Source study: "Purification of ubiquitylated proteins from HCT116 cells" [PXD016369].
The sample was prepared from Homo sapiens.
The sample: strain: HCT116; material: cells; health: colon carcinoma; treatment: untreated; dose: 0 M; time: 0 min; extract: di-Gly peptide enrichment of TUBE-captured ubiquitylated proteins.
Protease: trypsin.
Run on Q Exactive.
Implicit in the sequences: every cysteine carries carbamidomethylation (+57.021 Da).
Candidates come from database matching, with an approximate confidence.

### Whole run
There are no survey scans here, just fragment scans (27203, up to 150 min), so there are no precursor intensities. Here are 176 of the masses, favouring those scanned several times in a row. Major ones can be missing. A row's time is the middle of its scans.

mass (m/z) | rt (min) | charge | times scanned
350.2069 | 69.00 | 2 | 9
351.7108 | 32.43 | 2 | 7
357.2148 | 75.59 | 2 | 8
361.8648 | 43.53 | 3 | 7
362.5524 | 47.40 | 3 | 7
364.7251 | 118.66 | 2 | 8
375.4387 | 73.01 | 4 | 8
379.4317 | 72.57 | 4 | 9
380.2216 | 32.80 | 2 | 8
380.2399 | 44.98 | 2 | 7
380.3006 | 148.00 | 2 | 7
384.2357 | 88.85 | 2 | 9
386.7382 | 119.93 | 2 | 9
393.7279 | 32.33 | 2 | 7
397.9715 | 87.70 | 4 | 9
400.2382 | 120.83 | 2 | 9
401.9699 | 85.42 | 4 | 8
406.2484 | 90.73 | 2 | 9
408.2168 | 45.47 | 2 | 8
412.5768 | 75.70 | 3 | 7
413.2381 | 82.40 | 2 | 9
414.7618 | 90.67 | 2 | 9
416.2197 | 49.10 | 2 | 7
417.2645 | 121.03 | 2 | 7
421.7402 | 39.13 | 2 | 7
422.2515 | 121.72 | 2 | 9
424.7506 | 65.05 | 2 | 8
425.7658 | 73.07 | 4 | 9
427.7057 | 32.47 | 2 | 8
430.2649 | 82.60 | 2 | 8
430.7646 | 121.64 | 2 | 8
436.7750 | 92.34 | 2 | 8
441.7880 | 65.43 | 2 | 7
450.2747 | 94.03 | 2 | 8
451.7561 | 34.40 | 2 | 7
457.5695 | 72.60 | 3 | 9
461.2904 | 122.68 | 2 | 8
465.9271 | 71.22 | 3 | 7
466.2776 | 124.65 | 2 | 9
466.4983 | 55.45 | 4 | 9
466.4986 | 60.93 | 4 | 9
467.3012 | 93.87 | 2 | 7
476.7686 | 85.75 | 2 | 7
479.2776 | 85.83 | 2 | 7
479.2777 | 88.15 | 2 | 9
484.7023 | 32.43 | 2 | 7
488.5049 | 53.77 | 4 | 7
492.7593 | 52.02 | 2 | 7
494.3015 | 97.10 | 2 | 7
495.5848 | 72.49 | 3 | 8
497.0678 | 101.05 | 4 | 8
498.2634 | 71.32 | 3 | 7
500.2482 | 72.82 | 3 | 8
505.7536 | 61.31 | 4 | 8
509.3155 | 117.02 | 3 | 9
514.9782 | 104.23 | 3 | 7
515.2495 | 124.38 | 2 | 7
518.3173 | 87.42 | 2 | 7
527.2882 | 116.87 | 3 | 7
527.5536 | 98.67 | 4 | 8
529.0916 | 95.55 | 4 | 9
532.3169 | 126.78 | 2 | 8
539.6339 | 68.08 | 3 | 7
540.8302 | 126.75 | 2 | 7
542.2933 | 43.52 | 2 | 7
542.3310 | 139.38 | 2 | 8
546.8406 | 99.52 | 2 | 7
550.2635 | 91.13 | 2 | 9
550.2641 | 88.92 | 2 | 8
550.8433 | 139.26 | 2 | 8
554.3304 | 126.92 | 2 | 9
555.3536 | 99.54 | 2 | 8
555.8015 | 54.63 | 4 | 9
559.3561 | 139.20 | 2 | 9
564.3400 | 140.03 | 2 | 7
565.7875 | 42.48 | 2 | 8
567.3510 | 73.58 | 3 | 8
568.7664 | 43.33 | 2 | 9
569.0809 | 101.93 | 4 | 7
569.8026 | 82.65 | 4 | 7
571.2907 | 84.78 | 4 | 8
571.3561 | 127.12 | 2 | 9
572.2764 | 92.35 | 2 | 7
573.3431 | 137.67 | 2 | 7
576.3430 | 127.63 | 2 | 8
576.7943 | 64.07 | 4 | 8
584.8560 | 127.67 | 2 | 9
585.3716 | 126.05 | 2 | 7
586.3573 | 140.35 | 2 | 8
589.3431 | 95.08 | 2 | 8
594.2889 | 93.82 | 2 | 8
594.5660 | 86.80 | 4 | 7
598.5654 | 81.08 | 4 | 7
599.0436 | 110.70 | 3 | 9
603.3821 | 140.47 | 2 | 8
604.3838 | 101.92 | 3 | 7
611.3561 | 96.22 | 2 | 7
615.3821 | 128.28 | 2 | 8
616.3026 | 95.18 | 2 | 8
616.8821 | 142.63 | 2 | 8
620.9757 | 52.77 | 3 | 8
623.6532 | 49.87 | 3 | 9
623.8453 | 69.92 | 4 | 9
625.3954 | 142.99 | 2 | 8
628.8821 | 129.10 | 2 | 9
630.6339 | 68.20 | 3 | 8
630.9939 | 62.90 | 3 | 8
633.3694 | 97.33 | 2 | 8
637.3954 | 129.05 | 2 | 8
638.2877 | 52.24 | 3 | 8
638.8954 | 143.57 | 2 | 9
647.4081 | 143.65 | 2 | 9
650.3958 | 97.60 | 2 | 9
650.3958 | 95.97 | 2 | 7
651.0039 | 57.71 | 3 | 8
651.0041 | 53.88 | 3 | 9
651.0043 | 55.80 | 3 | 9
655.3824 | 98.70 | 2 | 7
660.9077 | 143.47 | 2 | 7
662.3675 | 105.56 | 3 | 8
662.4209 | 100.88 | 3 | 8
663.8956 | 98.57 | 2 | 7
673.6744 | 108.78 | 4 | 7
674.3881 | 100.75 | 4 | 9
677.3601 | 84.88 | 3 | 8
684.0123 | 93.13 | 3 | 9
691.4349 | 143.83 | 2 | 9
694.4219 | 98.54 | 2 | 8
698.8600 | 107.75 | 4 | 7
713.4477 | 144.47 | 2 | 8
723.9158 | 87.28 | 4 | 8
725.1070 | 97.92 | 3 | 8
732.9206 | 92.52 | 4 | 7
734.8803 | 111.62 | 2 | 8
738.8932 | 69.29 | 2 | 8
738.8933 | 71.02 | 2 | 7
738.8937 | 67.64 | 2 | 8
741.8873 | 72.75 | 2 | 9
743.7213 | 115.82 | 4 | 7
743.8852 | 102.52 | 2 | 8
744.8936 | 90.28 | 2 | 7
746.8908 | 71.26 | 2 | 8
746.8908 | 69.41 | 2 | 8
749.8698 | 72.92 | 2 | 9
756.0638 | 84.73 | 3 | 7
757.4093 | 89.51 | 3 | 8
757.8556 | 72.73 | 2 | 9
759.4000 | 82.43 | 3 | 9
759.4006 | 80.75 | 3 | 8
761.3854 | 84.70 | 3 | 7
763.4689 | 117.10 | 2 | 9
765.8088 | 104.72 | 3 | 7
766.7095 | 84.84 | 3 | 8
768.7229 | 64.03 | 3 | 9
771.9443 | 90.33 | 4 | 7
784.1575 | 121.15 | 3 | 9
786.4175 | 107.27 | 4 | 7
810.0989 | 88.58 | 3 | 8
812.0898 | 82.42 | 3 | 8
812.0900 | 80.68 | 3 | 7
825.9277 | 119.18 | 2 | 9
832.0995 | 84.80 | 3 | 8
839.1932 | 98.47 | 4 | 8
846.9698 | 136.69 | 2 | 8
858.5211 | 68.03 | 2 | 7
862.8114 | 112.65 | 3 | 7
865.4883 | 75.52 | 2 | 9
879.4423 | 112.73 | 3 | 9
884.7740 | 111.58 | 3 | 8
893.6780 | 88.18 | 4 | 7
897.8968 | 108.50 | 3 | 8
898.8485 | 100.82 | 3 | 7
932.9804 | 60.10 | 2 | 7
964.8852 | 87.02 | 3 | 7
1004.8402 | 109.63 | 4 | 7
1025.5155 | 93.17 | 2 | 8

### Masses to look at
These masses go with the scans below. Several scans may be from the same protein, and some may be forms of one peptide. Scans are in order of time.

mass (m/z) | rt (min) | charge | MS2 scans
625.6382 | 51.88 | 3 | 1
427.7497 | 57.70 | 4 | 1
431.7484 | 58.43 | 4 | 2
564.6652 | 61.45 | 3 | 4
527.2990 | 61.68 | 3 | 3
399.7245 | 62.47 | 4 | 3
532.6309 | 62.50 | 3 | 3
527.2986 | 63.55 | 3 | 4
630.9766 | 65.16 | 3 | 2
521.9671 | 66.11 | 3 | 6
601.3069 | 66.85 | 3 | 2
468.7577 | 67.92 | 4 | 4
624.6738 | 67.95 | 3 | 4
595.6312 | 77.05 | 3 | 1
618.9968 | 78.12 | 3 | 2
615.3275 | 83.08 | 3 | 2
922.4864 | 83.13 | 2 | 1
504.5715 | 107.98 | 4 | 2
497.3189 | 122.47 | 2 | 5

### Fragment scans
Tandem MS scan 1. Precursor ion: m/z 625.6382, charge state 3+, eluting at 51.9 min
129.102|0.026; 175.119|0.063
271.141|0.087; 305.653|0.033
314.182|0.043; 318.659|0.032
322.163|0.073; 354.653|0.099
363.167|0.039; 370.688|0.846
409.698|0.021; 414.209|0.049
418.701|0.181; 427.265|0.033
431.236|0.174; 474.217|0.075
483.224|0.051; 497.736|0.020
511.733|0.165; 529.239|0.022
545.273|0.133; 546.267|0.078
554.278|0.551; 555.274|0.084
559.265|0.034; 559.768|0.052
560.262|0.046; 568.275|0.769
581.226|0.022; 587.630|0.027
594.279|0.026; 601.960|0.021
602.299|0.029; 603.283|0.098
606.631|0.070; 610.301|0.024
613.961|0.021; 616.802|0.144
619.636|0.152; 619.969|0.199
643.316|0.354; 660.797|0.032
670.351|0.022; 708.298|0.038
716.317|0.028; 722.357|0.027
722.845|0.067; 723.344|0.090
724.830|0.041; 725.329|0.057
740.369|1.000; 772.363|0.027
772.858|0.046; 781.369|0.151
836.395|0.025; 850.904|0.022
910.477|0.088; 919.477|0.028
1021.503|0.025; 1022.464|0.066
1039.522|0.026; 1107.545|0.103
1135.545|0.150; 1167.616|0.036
Leading candidate: no confident match

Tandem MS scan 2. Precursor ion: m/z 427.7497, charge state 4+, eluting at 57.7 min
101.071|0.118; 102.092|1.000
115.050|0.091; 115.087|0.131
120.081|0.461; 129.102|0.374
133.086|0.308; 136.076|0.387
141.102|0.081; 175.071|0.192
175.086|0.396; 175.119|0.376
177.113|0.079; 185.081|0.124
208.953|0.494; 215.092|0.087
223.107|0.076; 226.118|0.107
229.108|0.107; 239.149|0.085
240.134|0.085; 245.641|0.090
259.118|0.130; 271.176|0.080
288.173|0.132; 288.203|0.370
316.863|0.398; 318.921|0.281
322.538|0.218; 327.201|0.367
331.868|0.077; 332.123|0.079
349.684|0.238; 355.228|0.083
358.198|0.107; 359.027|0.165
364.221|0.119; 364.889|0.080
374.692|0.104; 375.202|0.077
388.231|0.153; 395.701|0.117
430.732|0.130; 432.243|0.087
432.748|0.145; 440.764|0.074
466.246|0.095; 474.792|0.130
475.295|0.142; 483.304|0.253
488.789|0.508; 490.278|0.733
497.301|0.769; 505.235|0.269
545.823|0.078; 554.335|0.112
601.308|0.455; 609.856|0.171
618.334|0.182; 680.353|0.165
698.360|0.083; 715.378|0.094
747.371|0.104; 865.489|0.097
Leading candidate: KQKQNRPIPQW(+15.99)IR, probability 0.90
From: Putative ribosomal protein eL39-like 5 (RPL39P5, Q59GN2) (or a close relative)
Fragment assignments: 497.301: b8++, 490.278: y3, 488.789: b8-NH3++, 120.081: b2-H2O++, 601.308: y4-NH3, 175.119: y1, 288.203: y2, 349.684: y5-NH3++, 618.334: y4, 609.856: b10++, 364.221: b9+++, 101.071: imm(Q), 358.198: y5++, 715.378: y5, 245.641: y3++, 432.243: b7-NH3++, 239.149: b2-H2O, 240.134: b2-NH3, 698.360: y5-NH3, 271.176: y2-NH3, 545.823: b9++, 331.868: b8+++, 440.764: b7++

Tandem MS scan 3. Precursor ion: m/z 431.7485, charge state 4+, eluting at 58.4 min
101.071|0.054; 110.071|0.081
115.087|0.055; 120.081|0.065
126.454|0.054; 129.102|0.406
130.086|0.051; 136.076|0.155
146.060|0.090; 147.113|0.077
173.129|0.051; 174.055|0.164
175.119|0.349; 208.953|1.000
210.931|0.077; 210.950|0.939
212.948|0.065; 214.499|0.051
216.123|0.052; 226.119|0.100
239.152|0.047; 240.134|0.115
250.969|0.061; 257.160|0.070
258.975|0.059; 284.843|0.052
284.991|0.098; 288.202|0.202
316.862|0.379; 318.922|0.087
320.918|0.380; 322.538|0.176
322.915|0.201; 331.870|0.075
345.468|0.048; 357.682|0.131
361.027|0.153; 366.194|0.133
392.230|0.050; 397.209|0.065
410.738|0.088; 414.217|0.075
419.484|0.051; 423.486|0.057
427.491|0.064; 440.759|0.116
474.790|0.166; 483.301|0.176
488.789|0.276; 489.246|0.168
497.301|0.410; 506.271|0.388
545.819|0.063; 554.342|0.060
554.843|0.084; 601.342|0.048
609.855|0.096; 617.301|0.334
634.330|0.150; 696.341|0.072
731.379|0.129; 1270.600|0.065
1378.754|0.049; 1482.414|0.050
Against scan 2, this peptide measures about 16.00 Da heavier. The peaks in common include scan 2's b7++, b8++, b8+++, b10++, y1 and y2. Moved by the same mass, divided by the ion's charge: that scan's y3 to 506.271, y4 to 634.330, y5 to 731.379, y5++ to 366.194.
Leading candidate: KQKQNRPIPQW(+31.99)IR, probability 0.90
From: Putative ribosomal protein eL39-like 5 (RPL39P5, Q59GN2) (or a close relative)
Fragment assignments: 497.301: b8++, 506.271: y3, 175.119: y1, 617.301: y4-NH3, 488.789: b8-NH3++, 288.202: y2, 489.246: y3-NH3, 634.330: y4, 366.194: y5++, 357.682: y5-NH3++, 731.379: y5, 440.759: b7++, 240.134: b2-NH3, 609.855: b10++, 331.870: b8+++, 257.160: b2, 427.491: prec-NH3++++, 101.071: imm(Q), 392.230: b6++, 601.342: b10-NH3++, 239.152: b2-H2O

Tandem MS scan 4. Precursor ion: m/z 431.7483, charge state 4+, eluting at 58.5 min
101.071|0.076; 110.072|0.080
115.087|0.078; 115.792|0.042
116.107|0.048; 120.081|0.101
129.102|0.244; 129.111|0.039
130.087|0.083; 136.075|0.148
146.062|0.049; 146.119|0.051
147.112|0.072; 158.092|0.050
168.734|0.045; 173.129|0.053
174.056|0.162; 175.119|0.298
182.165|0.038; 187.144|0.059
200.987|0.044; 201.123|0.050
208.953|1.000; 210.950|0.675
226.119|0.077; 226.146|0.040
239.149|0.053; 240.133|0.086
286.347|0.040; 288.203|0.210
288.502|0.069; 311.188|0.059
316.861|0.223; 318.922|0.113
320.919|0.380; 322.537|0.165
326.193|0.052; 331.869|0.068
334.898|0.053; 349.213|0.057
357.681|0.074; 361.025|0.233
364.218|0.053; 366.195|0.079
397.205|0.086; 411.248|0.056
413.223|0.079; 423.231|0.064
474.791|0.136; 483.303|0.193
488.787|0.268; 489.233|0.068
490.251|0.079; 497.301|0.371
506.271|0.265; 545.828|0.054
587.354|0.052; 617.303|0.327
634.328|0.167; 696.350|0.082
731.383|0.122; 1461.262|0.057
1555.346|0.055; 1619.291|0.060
Leading candidate: KQKQNRPIPQW(+31.99)IR, probability 0.40
From: Putative ribosomal protein eL39-like 5 (RPL39P5, Q59GN2) (or a close relative), if the peptide is right
Fragment assignments: 497.301: b8++, 617.303: y4-NH3, 175.119: y1, 488.787: b8-NH3++, 506.271: y3, 288.203: y2, 634.328: y4, 731.383: y5, 120.081: b2-H2O++, 240.133: b2-NH3, 366.195: y5++, 101.071: imm(Q), 357.681: y5-NH3++, 331.869: b8+++, 545.828: b9++, 239.149: b2-H2O, 364.218: b9+++, 158.092: y1-NH3

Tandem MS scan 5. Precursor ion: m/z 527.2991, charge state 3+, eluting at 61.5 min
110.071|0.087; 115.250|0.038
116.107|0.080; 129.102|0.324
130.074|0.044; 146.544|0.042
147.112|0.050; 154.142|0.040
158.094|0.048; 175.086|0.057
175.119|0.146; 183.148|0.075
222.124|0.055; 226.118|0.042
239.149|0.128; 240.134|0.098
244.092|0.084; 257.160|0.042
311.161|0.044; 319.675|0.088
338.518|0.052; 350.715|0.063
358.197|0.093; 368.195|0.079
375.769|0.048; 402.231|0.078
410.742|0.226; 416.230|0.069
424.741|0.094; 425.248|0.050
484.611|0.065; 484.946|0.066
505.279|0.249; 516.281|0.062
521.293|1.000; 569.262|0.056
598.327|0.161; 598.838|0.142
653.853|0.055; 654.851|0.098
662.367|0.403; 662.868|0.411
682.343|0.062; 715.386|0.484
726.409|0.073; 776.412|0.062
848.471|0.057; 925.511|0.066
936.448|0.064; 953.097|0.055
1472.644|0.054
Compared with scan 2, this peptide measures about 128.09 Da lighter. Shared peaks include that scan's y1, y5 and y5++.
Leading candidate: QKQNRPIPQW(+15.99)IR, probability 0.65 or QKQNRPIP(+15.99)QWIR, probability 0.10
From: Putative ribosomal protein eL39-like 5 (RPL39P5, Q59GN2) (or a close relative), if the peptide is right
Fragment assignments for the leading candidate: 521.293: prec-H2O+++, 715.386: y5, 662.868: y10++ 13C, 662.367: y10++, 175.119: y1, 239.149: b2-H2O, 240.134: b2-NH3, 424.741: b7-NH3++, 358.197: y5++, 319.675: b5-NH3++, 368.195: b3-NH3, 726.409: y11++, 484.946: y11+++ 13C, 484.611: y11+++, 848.471: b7-NH3, 653.853: y10-NH3++, 158.094: y1-NH3, 226.118: internal-PQ, 257.160: b2

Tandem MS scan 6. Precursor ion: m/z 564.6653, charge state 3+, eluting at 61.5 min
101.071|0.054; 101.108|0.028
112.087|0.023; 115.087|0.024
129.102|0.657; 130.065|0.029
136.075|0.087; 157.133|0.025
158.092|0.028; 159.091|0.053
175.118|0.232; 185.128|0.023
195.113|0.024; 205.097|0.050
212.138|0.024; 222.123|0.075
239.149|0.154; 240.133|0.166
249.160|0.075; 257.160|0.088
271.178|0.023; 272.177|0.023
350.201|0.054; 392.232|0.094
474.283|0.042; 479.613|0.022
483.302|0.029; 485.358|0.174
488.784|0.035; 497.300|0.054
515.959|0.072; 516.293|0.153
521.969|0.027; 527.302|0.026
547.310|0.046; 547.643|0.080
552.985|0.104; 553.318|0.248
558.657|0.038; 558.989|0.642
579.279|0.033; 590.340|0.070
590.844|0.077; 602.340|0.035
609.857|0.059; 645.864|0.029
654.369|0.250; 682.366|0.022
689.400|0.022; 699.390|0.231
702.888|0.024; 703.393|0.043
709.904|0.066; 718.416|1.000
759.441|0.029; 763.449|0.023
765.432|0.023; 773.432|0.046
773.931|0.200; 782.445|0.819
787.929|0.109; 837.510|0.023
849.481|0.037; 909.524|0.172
Relative to scan 2, this peptide measures about 16.00 Da lighter. Recurring here: scan 2's b8++, b10++ and y1. Moved by the same mass, divided by the ion's charge: that scan's y3 to 474.283, y4 to 602.340, y5 to 699.390, y5++ to 350.201.
Leading candidate: KQKQNRPIPQWIR, probability 0.99
From: Putative ribosomal protein eL39-like 5 (RPL39P5, Q59GN2) (or a close relative)
Fragment assignments: 718.416: y11++, 782.445: y12++, 558.989: prec-NH3+++, 654.369: y10++, 175.118: y1, 699.390: y5, 773.931: y12-NH3++, 909.524: y7, 240.133: b2-NH3, 239.149: b2-H2O, 392.232: b6++, 257.160: b2, 590.844: y9++ 13C, 590.340: y9++, 709.904: y11-NH3++, 609.857: b10++, 497.300: b8++, 101.071: imm(Q), 350.201: y5++, 159.091: imm(W), 474.283: y3, 558.657: prec-H2O+++, 602.340: y4, 488.784: b8-NH3++, 759.441: b12++, 101.108: a1, 158.092: y1-NH3, 521.969: y12+++, 527.302: internal-KQNR, 271.178: y2-NH3, 112.087: imm(R-NH3), 682.366: y5-NH3

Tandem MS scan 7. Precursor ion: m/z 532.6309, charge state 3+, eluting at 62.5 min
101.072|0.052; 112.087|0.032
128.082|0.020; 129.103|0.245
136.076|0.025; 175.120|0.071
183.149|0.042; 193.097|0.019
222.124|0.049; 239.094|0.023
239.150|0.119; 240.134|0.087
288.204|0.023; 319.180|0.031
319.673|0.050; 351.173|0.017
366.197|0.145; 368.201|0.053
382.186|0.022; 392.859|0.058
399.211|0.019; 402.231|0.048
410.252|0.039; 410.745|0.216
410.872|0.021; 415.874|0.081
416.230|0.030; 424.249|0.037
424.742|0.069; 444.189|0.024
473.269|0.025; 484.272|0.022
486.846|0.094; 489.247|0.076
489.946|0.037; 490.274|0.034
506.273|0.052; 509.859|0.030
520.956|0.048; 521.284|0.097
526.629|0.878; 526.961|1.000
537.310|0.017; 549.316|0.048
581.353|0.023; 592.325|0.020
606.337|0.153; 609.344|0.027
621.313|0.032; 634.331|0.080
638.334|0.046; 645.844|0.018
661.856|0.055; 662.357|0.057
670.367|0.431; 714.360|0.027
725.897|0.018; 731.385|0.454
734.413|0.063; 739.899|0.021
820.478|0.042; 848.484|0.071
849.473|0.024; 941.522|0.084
Compared with scan 3, the neutral mass is about 128.09 Da lighter. Shared peaks include scan 3's y1, y2, y3, y4, y5 and y5++.
Leading candidate: QKQNRPIPQW(+31.99)IR, probability 0.90
From: Putative ribosomal protein eL39-like 5 (RPL39P5, Q59GN2) (or a close relative)
Fragment assignments: 526.961: prec-NH3+++, 526.629: prec-H2O+++, 731.385: y5, 670.367: y10++, 606.337: y9++, 366.197: y5++, 239.150: b2-H2O, 240.134: b2-NH3, 941.522: y7, 634.331: y4, 489.247: y3-NH3, 175.120: y1, 424.742: b7-NH3++, 734.413: y11++, 662.357: y10-NH3++ 13C, 661.856: y10-NH3++, 368.201: b6-NH3++, 101.072: a1, 506.273: y3, 319.673: b5-NH3++, 549.316: y8++, 638.334: b5-NH3, 489.946: y11+++, 424.249: b7-H2O++, 112.087: imm(R-NH3), 319.180: b5-H2O++, 714.360: y5-NH3, 473.269: b8-NH3++, 444.189: internal-PQW(+31.99), 288.204: y2, 399.211: internal-QNR, 645.844: b10-H2O++, 725.897: y11-NH3++

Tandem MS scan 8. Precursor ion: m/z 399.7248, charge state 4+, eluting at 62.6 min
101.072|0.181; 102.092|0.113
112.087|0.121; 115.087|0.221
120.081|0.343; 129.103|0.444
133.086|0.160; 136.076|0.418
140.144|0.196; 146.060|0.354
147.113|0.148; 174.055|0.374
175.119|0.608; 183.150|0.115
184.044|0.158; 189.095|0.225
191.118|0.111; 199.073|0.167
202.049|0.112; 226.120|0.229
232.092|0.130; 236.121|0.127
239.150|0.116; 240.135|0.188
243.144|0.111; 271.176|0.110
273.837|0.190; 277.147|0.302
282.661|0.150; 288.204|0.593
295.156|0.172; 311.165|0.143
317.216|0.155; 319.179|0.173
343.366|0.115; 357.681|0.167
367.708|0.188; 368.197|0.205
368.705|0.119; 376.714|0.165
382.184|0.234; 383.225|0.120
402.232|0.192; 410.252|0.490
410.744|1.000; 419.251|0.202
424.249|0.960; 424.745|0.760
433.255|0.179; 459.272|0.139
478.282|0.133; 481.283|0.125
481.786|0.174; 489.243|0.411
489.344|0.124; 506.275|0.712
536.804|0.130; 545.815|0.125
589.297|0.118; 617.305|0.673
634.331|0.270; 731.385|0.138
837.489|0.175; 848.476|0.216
The same neutral mass as scan 7, at another charge and at about the same time. Shared peaks include that scan's y1, y2, y3, y4 and y5.
Leading candidate: QKQNRPIPQW(+31.99)IR, probability 0.90
From: Putative ribosomal protein eL39-like 5 (RPL39P5, Q59GN2) (or a close relative)
Fragment assignments: 424.249: b7-H2O++, 424.745: b7-NH3++, 506.275: y3, 617.305: y4-NH3, 175.119: y1, 288.204: y2, 489.243: y3-NH3, 634.331: y4, 226.120: internal-PQ, 848.476: b7-NH3, 368.197: b3-NH3, 240.135: b2-NH3, 367.708: b6-H2O++, 101.072: a1, 433.255: b7++, 481.786: b8++, 319.179: b5-H2O++, 357.681: y5-NH3++, 376.714: b6++, 731.385: y5, 536.804: b9-H2O++, 545.815: b9++, 112.087: imm(R-NH3), 239.150: b2-H2O, 271.176: y2-NH3

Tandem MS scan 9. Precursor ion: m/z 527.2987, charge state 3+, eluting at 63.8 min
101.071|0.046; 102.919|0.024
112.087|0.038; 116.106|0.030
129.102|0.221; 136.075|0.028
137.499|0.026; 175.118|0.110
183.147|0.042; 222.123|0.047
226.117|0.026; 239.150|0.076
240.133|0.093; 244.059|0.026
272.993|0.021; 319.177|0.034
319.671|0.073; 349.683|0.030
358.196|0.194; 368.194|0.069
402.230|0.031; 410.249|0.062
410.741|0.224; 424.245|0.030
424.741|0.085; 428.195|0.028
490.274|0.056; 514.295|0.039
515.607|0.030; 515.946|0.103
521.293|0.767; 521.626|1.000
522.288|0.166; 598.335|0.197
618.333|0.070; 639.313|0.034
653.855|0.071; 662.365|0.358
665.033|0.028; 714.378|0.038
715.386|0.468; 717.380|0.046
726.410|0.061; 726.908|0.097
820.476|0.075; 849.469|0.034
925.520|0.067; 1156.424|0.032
Against scan 2, the neutral mass is about 128.10 Da lighter. Recurring here: scan 2's y1, y3, y4, y5 and y5++.
Leading candidate: QKQNRPIPQW(+15.99)IR, probability 0.75
From: Putative ribosomal protein eL39-like 5 (RPL39P5, Q59GN2) (or a close relative), if the peptide is right
Fragment assignments: 521.626: prec-NH3+++, 521.293: prec-H2O+++, 715.386: y5, 662.365: y10++, 598.335: y9++, 358.196: y5++, 175.118: y1, 726.908: y11++ 13C, 240.133: b2-NH3, 424.741: b7-NH3++, 239.150: b2-H2O, 319.671: b5-NH3++, 653.855: y10-NH3++, 618.333: y4, 368.194: b3-NH3, 925.520: y7, 726.410: y11++, 490.274: y3, 101.071: a1, 112.087: imm(R-NH3), 319.177: b5-H2O++, 424.245: b7-H2O++, 349.683: y5-NH3++, 226.117: internal-PQ

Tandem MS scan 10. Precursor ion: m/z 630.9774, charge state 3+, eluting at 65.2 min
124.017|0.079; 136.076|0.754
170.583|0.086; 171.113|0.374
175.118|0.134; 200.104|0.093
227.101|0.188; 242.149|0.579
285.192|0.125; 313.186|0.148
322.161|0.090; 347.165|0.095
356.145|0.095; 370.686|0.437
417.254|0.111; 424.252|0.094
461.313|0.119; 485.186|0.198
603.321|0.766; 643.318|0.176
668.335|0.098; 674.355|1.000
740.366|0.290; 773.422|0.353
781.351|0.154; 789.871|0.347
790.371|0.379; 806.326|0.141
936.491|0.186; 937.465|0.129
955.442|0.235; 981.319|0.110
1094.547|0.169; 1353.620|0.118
Leading candidate: LGAAPEEESAYVAGEK(+114.04)R, probability 0.99
From: NSFL1 cofactor p47 (NSFL1C, Q9UNZ2)
Fragment assignments: 674.355: y5, 603.321: y4, 136.076: imm(Y), 242.149: b3, 790.371: y13++ 13C, 171.113: b2, 773.422: y6, 789.871: y13++, 955.442: b10, 485.186: internal-PEEE, 227.101: internal-PE, 936.491: y7, 1094.547: y9, 781.351: y13-NH3++, 313.186: b4, 175.118: y1, 285.192: a4, 417.254: y2, 668.335: b7, 356.145: internal-PEE, 200.104: internal-GAA

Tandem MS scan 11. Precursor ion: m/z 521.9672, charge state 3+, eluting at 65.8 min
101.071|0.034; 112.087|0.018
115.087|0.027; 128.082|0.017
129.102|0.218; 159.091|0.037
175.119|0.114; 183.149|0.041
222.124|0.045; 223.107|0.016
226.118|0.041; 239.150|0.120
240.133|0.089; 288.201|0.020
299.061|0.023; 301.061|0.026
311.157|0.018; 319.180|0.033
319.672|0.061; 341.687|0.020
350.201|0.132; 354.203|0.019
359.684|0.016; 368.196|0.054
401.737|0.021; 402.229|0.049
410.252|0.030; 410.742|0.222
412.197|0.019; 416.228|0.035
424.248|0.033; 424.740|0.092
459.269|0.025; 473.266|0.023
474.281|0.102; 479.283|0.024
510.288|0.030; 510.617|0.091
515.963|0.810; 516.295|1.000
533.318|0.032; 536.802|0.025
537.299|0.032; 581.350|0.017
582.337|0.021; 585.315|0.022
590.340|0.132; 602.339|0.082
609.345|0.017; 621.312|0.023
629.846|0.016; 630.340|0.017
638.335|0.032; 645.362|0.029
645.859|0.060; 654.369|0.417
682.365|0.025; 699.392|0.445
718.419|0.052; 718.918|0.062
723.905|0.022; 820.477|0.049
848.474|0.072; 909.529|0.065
Compared with scan 8, this peptide measures about 31.99 Da lighter. Shared peaks include scan 8's y1 and y2. Moved by the same mass: that scan's y3 to 474.281, y4 to 602.339, y5 to 699.392.
Leading candidate: QKQNRPIPQWIR, probability 0.99
From: Putative ribosomal protein eL39-like 5 (RPL39P5, Q59GN2) (or a close relative)
Fragment assignments: 516.295: prec-NH3+++, 515.963: prec-H2O+++, 699.392: y5, 654.369: y10++, 350.201: y5++, 590.340: y9++, 239.150: b2-H2O, 175.119: y1, 474.281: y3, 424.740: b7-NH3++, 240.133: b2-NH3, 602.339: y4, 848.474: b7-NH3, 909.529: y7, 718.918: y11++ 13C, 319.672: b5-NH3++, 645.859: y10-NH3++, 368.196: b3-NH3, 718.419: y11++, 226.118: internal-PQ, 159.091: imm(W), 101.071: a1, 319.180: b5-H2O++, 424.248: b7-H2O++, 533.318: y8++, 638.335: b5-NH3, 537.299: b9-NH3++, 536.802: b9-H2O++, 682.365: y5-NH3, 479.283: y11+++, 473.266: b8-NH3++, 585.315: y4-NH3, 288.201: y2, 341.687: y5-NH3++, 412.197: internal-PQW, 112.087: imm(R-NH3), 630.340: b10-NH3++, 629.846: b10-H2O++

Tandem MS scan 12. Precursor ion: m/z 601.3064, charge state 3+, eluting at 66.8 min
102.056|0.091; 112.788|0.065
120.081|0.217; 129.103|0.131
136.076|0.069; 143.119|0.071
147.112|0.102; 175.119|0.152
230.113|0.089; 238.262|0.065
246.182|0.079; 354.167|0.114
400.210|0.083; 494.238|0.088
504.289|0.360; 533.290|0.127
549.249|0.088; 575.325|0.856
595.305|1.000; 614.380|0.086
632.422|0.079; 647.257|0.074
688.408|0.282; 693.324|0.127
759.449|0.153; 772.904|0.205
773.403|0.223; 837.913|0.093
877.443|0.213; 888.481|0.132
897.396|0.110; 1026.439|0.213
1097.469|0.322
Leading candidate: QELEREEEALASK(+114.04)R, probability 0.99
From: Smoothelin (SMTN, P53814)
Fragment assignments: 595.305: prec-H2O+++, 575.325: y4, 504.289: y3, 1097.469: b9-NH3, 688.408: y5, 773.403: y12++ 13C, 1026.439: b8-NH3, 772.904: y12++, 759.449: y6, 175.119: y1, 888.481: y7, 693.324: b12++, 354.167: b3-NH3, 897.396: b7-NH3, 102.056: imm(E), 230.113: a2

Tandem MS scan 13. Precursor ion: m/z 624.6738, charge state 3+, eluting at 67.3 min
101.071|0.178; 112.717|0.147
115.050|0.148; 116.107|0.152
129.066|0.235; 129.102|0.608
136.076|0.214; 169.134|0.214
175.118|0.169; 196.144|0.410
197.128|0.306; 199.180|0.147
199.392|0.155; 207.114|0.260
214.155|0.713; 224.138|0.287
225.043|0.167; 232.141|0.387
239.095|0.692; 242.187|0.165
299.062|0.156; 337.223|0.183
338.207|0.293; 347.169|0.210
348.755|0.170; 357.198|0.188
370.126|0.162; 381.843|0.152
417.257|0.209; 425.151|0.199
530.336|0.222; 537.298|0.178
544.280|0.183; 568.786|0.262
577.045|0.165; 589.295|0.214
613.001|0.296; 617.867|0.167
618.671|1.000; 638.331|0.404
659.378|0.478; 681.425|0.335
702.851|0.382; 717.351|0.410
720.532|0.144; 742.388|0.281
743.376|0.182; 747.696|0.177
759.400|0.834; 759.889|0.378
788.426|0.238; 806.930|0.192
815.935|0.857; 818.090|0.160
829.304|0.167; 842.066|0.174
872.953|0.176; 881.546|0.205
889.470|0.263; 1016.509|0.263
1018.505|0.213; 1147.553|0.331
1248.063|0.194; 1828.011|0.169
Leading candidate: QIILEKEETEELK(+114.04)R, probability 0.99
From: X-ray repair cross-complementing protein 6 (XRCC6, P12956)
Fragment assignments: 618.671: prec-H2O+++, 815.935: y12++, 759.400: y11++, 214.155: a2, 659.378: y4, 638.331: y9++, 702.851: y10++, 1147.553: y8, 338.207: b3-NH3, 224.138: b2-H2O, 889.470: y6, 788.426: y5, 530.336: y3, 1018.505: y7, 417.257: y2, 806.930: y12-H2O++, 337.223: b3-H2O, 101.071: a1, 175.118: y1

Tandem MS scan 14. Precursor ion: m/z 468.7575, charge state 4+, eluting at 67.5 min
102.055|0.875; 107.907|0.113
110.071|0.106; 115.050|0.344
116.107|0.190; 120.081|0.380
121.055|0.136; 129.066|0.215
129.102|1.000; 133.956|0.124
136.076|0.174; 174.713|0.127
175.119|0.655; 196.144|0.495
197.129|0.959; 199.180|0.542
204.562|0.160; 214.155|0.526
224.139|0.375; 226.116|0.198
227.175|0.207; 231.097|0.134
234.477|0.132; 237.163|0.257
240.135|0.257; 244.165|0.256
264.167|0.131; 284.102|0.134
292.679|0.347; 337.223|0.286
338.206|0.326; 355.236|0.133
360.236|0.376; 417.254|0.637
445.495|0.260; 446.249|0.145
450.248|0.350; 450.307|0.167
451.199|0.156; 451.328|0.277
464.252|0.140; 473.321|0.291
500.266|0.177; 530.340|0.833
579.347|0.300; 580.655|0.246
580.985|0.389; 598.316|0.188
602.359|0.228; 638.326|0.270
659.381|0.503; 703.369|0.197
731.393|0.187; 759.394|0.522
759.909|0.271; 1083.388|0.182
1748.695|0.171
Same neutral mass as scan 13, in a different charge state and at about the same time. The peaks in common include scan 13's y1, y2, y3, y4, y9++ and y11++.
Leading candidate: QIILEKEETEELK(+114.04)R, probability 0.90
From: X-ray repair cross-complementing protein 6 (XRCC6, P12956)
Fragment assignments: 102.055: imm(E), 530.340: y3, 175.119: y1, 417.254: y2, 214.155: a2, 759.394: y11++, 659.381: y4, 224.139: b2-H2O, 338.206: b3-NH3, 579.347: b5-H2O, 337.223: b3-H2O, 638.326: y9++, 598.316: b10-H2O++, 450.307: b4-H2O, 464.252: prec-H2O++++, 355.236: b3

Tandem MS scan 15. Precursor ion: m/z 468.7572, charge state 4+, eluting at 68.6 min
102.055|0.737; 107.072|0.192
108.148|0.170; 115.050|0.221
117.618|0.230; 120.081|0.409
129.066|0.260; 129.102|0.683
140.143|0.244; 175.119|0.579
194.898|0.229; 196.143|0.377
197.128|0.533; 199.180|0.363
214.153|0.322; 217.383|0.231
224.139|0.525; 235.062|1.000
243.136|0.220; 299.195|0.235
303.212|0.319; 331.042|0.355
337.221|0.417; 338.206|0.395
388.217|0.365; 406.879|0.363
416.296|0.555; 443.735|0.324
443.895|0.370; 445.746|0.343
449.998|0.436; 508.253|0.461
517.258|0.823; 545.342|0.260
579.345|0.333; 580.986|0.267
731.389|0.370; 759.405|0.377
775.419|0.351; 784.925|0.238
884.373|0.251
Leading candidate: QIILEK(+114.04)EETEELKR, probability 0.99
From: X-ray repair cross-complementing protein 6 (XRCC6, P12956)
Fragment assignments: 517.258: y8++, 102.055: imm(E), 175.119: y1, 416.296: y3, 224.139: b2-H2O, 508.253: y8-H2O++, 337.221: b3-H2O, 338.206: b3-NH3, 759.405: y11++, 388.217: y6++, 775.419: y6, 579.345: b5-H2O, 443.735: y7-H2O++, 214.153: a2, 303.212: y2, 545.342: y4

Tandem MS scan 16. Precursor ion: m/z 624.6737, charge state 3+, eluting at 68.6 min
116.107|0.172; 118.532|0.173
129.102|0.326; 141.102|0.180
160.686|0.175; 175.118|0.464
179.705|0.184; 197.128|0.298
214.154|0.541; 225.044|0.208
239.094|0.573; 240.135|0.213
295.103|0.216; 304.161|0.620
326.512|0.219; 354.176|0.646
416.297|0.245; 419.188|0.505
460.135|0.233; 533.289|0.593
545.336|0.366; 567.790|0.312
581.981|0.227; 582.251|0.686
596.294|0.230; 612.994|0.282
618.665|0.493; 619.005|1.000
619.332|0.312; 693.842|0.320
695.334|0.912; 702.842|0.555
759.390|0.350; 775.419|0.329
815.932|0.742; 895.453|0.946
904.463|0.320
The same precursor as scan 13. A modification may sit on another residue here, which would move the fragments between the two sites. Recurring here: that scan's y1, y10++, y11++ and y12++.
Leading candidate: QIILEK(+114.04)EETEELKR, probability 0.99
From: X-ray repair cross-complementing protein 6 (XRCC6, P12956)
Fragment assignments: 619.005: prec-NH3+++, 815.932: y12++, 702.842: y10++, 214.154: a2, 618.665: prec-H2O+++, 175.118: y1, 545.336: y4, 759.390: y11++, 775.419: y6, 904.463: y7, 693.842: y10-H2O++, 416.297: y3, 581.981: y13+++

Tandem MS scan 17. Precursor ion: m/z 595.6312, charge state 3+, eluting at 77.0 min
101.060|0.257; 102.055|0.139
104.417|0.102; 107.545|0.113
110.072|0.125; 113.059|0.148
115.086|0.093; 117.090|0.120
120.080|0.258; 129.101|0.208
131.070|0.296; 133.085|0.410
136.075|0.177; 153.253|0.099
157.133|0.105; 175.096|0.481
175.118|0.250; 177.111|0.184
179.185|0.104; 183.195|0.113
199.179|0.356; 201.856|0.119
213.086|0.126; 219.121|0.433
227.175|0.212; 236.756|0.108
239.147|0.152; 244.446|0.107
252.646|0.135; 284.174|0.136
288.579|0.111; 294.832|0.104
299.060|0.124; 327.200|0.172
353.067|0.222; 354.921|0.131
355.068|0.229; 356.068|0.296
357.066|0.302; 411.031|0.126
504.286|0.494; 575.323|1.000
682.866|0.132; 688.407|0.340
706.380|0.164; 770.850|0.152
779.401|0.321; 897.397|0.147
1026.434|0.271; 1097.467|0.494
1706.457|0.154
Relative to scan 12, this peptide measures about 17.03 Da lighter. Shared peaks include scan 12's y1, y3, y4 and y5.
Leading candidate: (-17.03)-QELEREEEALASK(+114.04)R, probability 0.90
From: Smoothelin (SMTN, P53814)
Fragment assignments: 575.323: y4, 504.286: y3, 1097.467: b9, 688.407: y5, 1026.434: b8, 175.118: y1, 897.397: b7, 102.055: imm(E), 252.646: y3++, 213.086: a2

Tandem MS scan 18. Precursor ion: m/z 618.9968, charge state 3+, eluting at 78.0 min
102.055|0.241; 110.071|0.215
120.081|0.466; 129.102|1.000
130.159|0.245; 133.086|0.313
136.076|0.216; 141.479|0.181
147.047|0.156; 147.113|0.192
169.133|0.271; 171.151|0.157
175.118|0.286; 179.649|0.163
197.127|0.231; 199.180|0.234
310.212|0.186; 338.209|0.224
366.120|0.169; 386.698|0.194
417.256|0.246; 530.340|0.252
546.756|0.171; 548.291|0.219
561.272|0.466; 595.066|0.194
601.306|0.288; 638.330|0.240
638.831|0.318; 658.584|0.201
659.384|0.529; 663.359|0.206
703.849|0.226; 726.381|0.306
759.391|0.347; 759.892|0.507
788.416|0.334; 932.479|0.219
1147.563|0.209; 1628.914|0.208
Against scan 13, this peptide measures about 17.03 Da lighter. Shared peaks include that scan's y1, y2, y3, y4, y5, y8, y9++ and y11++.
Leading candidate: (-17.03)-QIILEKEETEELK(+114.04)R, probability 0.99
From: X-ray repair cross-complementing protein 6 (XRCC6, P12956)
Fragment assignments: 659.384: y4, 759.892: y11++ 13C, 759.391: y11++, 788.416: y5, 638.831: y9++ 13C, 175.118: y1, 530.340: y3, 417.256: y2, 102.055: imm(E), 638.330: y9++, 197.127: a2, 338.209: b3, 1147.563: y8, 310.212: a3

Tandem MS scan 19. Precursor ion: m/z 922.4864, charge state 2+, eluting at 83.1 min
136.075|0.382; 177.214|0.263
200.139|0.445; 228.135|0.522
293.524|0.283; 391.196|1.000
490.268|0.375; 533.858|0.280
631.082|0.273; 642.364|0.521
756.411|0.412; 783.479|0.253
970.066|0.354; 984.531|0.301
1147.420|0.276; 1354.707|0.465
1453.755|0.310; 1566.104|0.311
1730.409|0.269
Leading candidate: NIYVLQELDNPGAK(+114.04)R, probability 0.90
From: X-ray repair cross-complementing protein 6 (XRCC6, P12956)
Fragment assignments: 391.196: b3, 228.135: b2, 642.364: y5, 1354.707: y11, 200.139: a2, 756.411: y6, 136.075: imm(Y), 490.268: b4, 1453.755: y12, 984.531: y8

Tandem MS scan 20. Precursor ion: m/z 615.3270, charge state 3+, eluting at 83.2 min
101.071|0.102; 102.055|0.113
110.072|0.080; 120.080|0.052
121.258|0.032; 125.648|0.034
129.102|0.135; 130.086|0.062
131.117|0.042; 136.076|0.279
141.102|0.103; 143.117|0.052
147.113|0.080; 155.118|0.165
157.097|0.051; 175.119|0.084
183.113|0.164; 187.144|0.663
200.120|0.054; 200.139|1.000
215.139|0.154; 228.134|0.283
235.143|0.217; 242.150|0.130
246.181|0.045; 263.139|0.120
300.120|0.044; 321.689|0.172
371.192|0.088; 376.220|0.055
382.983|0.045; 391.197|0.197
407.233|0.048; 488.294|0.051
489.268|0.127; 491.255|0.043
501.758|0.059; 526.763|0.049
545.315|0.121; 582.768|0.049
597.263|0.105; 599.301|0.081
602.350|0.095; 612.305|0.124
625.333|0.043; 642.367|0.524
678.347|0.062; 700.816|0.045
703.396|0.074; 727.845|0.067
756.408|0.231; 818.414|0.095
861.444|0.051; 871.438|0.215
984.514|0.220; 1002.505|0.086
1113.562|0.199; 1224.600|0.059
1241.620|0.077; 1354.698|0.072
The same neutral mass as scan 19, at another charge and at about the same time. Recurring here: that scan's b2, b3, y5, y6, y8 and y11.
Leading candidate: NIYVLQELDNPGAK(+114.04)R, probability 0.99
From: X-ray repair cross-complementing protein 6 (XRCC6, P12956)
Fragment assignments: 200.139: a2, 642.367: y5, 228.134: b2, 136.076: imm(Y), 756.408: y6, 984.514: y8, 235.143: internal-YV-CO, 871.438: y7, 1113.562: y9, 391.197: b3, 321.689: y5++, 242.150: internal-LQ, 612.305: y10-H2O++, 545.315: y4, 263.139: internal-YV, 102.055: imm(E), 101.071: imm(Q), 371.192: internal-LQE, 175.119: y1, 1241.620: y10, 1354.698: y11, 1224.600: y10-NH3, 376.220: internal-IYV, 488.294: y3

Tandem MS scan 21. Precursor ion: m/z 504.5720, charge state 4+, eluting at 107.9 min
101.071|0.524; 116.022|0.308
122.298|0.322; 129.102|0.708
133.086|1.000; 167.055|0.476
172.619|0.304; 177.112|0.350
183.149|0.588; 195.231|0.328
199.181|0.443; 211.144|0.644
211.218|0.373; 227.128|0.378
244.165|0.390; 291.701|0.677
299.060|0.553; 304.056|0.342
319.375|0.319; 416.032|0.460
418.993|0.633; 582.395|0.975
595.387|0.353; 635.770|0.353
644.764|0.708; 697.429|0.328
Leading candidate: LPLATIVKDLVAQAPLKPK, probability 0.60
From: Metastasis-associated protein MTA2 (MTA2, O94776), if the peptide is right
Fragment assignments: 582.395: y5, 129.102: y1-H2O, 291.701: y5++, 211.144: b2, 183.149: a2, 101.071: imm(Q), 244.165: y2

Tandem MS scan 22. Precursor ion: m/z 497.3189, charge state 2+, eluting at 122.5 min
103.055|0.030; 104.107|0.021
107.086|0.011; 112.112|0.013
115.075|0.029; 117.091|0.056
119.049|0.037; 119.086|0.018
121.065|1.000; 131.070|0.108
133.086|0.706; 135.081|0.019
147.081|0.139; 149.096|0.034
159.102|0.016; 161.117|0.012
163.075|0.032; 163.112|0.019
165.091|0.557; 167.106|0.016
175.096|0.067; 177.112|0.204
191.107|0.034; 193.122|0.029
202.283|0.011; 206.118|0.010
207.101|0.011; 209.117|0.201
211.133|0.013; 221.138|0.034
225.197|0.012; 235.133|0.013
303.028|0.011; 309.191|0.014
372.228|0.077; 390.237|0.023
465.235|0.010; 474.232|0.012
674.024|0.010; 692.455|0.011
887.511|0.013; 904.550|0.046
Leading candidate: none found

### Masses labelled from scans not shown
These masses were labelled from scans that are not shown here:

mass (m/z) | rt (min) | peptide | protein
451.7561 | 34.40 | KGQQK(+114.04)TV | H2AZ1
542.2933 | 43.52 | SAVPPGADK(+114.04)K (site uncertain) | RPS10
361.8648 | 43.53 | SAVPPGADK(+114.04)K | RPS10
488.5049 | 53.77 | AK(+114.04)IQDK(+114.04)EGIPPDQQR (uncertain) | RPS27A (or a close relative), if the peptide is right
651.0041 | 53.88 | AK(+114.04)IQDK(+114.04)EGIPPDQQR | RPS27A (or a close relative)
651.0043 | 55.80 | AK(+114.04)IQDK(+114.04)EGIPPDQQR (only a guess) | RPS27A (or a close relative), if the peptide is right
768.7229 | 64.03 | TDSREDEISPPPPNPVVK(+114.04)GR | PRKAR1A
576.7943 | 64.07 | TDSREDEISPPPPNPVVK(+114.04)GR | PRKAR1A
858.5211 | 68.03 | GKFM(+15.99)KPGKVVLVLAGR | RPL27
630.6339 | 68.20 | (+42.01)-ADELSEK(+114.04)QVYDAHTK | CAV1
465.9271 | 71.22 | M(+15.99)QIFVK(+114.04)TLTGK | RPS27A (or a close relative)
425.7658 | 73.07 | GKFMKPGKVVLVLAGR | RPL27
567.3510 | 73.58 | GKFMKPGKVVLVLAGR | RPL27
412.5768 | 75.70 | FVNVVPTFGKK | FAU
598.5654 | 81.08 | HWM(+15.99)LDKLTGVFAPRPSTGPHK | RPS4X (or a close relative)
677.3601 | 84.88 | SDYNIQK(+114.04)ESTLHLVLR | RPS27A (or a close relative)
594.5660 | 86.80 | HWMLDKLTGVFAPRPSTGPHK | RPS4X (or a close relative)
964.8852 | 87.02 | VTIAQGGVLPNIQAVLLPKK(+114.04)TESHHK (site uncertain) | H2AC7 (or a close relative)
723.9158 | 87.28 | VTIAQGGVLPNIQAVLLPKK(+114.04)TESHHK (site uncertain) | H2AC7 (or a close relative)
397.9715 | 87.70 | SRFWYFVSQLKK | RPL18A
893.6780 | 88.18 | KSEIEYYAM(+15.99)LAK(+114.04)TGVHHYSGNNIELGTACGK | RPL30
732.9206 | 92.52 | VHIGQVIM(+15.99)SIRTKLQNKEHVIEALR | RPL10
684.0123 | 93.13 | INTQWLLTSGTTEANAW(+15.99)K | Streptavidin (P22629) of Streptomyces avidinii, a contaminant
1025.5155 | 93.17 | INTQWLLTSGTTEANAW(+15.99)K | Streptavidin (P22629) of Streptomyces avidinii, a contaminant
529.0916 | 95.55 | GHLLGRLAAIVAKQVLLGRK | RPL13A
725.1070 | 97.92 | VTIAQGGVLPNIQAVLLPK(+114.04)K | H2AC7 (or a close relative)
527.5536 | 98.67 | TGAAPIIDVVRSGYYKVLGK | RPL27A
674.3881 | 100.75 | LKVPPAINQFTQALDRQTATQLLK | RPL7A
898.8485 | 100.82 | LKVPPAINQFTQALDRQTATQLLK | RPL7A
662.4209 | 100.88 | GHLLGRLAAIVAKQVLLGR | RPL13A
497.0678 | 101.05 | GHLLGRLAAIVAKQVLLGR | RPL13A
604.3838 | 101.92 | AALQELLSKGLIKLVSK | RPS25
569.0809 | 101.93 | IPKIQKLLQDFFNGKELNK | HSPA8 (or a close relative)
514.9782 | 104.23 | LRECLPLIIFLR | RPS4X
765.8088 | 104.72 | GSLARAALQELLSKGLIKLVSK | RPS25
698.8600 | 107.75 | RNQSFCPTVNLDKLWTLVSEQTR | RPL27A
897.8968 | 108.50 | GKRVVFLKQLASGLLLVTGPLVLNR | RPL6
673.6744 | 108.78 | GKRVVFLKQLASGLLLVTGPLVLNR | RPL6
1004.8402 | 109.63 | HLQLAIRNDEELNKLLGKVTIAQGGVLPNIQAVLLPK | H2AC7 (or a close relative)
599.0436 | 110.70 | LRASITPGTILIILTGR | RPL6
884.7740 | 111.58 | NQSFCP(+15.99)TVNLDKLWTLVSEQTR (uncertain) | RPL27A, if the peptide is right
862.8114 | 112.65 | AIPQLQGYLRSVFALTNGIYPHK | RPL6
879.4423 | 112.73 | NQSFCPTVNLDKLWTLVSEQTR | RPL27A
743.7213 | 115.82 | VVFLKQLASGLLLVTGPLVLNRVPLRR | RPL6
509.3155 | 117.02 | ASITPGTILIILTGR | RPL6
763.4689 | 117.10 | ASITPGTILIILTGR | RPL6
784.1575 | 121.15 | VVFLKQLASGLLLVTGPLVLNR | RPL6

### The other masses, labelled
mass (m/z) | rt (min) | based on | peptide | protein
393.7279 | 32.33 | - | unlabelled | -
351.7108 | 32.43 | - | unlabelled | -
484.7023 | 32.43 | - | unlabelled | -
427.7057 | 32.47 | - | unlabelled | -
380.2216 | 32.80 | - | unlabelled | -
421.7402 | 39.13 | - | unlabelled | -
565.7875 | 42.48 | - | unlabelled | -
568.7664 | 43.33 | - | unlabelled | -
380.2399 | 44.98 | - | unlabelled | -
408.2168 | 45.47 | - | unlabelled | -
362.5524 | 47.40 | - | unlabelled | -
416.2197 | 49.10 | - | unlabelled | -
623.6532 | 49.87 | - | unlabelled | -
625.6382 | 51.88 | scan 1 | unlabelled | -
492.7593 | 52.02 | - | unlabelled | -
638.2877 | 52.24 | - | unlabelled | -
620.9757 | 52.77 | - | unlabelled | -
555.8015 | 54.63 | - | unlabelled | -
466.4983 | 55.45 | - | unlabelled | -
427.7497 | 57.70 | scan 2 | KQKQNRPIPQW(+15.99)IR | RPL39P5 (or a close relative)
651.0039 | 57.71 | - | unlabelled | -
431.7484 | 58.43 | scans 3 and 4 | KQKQNRPIPQW(+31.99)IR | RPL39P5 (or a close relative)
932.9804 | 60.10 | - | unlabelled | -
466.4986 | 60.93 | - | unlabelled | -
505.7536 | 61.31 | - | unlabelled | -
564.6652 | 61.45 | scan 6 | KQKQNRPIPQWIR | RPL39P5 (or a close relative)
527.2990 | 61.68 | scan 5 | QKQNRPIPQW(+15.99)IR (uncertain) | RPL39P5 (or a close relative), if the peptide is right
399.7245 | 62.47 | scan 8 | QKQNRPIPQW(+31.99)IR | RPL39P5 (or a close relative)
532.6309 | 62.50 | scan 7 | QKQNRPIPQW(+31.99)IR | RPL39P5 (or a close relative)
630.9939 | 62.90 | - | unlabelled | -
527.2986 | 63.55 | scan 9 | QKQNRPIPQW(+15.99)IR (uncertain) | RPL39P5 (or a close relative), if the peptide is right
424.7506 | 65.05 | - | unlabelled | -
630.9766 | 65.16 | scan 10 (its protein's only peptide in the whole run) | LGAAPEEESAYVAGEK(+114.04)R | NSFL1C (rests on one peptide)
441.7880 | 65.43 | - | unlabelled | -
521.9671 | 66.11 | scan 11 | QKQNRPIPQWIR | RPL39P5 (or a close relative)
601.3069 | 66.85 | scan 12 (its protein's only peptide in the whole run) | QELEREEEALASK(+114.04)R | SMTN (rests on one peptide)
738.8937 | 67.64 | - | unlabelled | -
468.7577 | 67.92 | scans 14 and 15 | QIILEK(+114.04)EETEELKR | XRCC6
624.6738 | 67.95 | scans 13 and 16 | QIILEKEETEELK(+114.04)R | XRCC6
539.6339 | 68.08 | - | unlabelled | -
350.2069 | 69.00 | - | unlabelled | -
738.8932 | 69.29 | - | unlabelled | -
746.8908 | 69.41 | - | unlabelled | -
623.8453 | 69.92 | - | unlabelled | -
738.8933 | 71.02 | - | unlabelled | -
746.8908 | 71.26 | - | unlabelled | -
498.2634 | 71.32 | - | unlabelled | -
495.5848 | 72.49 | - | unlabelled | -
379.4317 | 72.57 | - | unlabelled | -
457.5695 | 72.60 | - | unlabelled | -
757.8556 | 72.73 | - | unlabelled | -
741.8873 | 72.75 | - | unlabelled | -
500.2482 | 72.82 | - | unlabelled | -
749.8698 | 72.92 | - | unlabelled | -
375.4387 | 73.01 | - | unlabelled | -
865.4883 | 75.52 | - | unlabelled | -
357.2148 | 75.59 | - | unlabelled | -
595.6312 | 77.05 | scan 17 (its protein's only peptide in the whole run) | (-17.03)-QELEREEEALASK(+114.04)R | SMTN (rests on one peptide)
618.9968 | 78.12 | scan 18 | (-17.03)-QIILEKEETEELK(+114.04)R | XRCC6
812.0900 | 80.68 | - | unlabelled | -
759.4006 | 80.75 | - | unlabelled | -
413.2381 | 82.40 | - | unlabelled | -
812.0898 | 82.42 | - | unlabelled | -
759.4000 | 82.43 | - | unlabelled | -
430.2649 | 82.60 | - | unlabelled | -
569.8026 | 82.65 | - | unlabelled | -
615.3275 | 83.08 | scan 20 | NIYVLQELDNPGAK(+114.04)R | XRCC6
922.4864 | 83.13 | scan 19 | NIYVLQELDNPGAK(+114.04)R | XRCC6
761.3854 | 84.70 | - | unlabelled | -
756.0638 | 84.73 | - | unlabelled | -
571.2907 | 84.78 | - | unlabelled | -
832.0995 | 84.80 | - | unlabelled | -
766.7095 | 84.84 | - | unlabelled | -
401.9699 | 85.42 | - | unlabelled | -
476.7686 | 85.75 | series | probably a PEG-type polymer or detergent, in a series 44.026 Da apart in neutral mass | -
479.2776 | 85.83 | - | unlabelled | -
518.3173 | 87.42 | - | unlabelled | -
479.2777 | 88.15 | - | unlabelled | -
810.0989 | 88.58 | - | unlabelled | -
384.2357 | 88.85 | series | probably a PEG-type polymer or detergent, in a series 44.026 Da apart in neutral mass | -
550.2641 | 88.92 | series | probably a PEG-type polymer or detergent, in a series 44.026 Da apart in neutral mass | -
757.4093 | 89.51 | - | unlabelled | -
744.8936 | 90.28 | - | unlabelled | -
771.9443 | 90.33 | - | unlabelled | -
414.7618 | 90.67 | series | probably a PEG-type polymer or detergent, in a series 44.026 Da apart in neutral mass | -
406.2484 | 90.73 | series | probably a PEG-type polymer or detergent, in a series 44.026 Da apart in neutral mass | -
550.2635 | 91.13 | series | probably a PEG-type polymer or detergent, in a series 44.026 Da apart in neutral mass | -
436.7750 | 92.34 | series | probably a PEG-type polymer or detergent, in a series 44.026 Da apart in neutral mass | -
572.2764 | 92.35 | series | probably a PEG-type polymer or detergent, in a series 44.026 Da apart in neutral mass | -
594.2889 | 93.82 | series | probably a PEG-type polymer or detergent, in a series 44.026 Da apart in neutral mass | -
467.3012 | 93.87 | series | probably a PEG-type polymer or detergent, in a series 44.026 Da apart in neutral mass | -
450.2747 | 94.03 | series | probably a PEG-type polymer or detergent, in a series 44.026 Da apart in neutral mass | -
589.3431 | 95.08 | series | probably a PEG-type polymer or detergent, in a series 44.026 Da apart in neutral mass | -
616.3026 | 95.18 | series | probably a PEG-type polymer or detergent, in a series 44.026 Da apart in neutral mass | -
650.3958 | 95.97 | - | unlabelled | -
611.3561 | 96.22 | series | probably a PEG-type polymer or detergent, in a series 44.026 Da apart in neutral mass | -
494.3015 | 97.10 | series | probably a PEG-type polymer or detergent, in a series 44.026 Da apart in neutral mass | -
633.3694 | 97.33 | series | probably a PEG-type polymer or detergent, in a series 44.026 Da apart in neutral mass | -
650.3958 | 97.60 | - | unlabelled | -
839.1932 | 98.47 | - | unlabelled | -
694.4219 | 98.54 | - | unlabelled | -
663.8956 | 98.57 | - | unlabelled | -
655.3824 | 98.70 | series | probably a PEG-type polymer or detergent, in a series 44.026 Da apart in neutral mass | -
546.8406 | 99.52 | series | probably a PEG-type polymer or detergent, in a series 44.026 Da apart in neutral mass | -
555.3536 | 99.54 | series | probably a PEG-type polymer or detergent, in a series 44.026 Da apart in neutral mass | -
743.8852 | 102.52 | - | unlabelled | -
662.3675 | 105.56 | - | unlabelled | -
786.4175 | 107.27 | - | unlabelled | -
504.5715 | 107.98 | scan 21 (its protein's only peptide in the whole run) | LPLATIVKDLVAQAPLKPK (uncertain) | MTA2, if the peptide is right (rests on one peptide)
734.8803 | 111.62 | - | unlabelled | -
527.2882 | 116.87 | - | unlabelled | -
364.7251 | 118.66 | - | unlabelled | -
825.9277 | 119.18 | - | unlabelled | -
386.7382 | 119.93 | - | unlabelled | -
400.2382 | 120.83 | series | probably a PEG-type polymer or detergent, in a series 44.026 Da apart in neutral mass | -
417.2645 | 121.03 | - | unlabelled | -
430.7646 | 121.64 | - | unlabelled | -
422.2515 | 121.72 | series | probably a PEG-type polymer or detergent, in a series 44.026 Da apart in neutral mass | -
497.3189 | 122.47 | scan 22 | probably a PEG-type polymer or detergent, in a series 44.026 Da apart in neutral mass | -
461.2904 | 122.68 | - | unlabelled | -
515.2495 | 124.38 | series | probably a PEG-type polymer or detergent, in a series 44.026 Da apart in neutral mass | -
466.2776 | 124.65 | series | probably a PEG-type polymer or detergent, in a series 44.026 Da apart in neutral mass | -
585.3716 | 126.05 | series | probably a PEG-type polymer or detergent, in a series 44.026 Da apart in neutral mass | -
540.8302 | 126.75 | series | probably a PEG-type polymer or detergent, in a series 44.026 Da apart in neutral mass | -
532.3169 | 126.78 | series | probably a PEG-type polymer or detergent, in a series 44.026 Da apart in neutral mass | -
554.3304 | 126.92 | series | probably a PEG-type polymer or detergent, in a series 44.026 Da apart in neutral mass | -
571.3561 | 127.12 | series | probably a PEG-type polymer or detergent, in a series 44.026 Da apart in neutral mass | -
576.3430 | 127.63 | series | probably a PEG-type polymer or detergent, in a series 44.026 Da apart in neutral mass | -
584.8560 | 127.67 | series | probably a PEG-type polymer or detergent, in a series 44.026 Da apart in neutral mass | -
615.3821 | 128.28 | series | probably a PEG-type polymer or detergent, in a series 44.026 Da apart in neutral mass | -
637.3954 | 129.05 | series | probably a PEG-type polymer or detergent, in a series 44.026 Da apart in neutral mass | -
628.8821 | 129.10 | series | probably a PEG-type polymer or detergent, in a series 44.026 Da apart in neutral mass | -
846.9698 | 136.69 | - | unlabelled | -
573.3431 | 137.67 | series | probably a PEG-type polymer or detergent, in a series 44.026 Da apart in neutral mass | -
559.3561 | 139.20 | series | probably a PEG-type polymer or detergent, in a series 44.026 Da apart in neutral mass | -
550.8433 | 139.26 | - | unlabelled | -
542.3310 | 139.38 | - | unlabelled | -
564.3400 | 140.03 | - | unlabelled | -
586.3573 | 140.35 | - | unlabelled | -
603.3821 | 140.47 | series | probably a PEG-type polymer or detergent, in a series 44.026 Da apart in neutral mass | -
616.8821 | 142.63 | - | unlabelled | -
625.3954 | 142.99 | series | probably a PEG-type polymer or detergent, in a series 44.026 Da apart in neutral mass | -
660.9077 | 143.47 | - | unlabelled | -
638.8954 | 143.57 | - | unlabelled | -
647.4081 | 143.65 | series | probably a PEG-type polymer or detergent, in a series 44.026 Da apart in neutral mass | -
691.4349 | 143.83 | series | probably a PEG-type polymer or detergent, in a series 44.026 Da apart in neutral mass | -
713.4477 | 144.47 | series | probably a PEG-type polymer or detergent, in a series 44.026 Da apart in neutral mass | -
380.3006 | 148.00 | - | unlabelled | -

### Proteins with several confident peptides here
- Scans 2, 3, 6, 7, 8 and 11: 2 peptides of Putative ribosomal protein eL39-like 5 (RPL39P5, Q59GN2). These scans cover residues 16-28 of its 51 residues. Each could also come from a close relative. Scans 4, 5 and 9 may belong here too.
- Scans 13, 14, 15, 16, 18, 19 and 20: 2 peptides of X-ray repair cross-complementing protein 6 (XRCC6, P12956). These scans cover residues 101-115 and 326-339 of its 609 residues.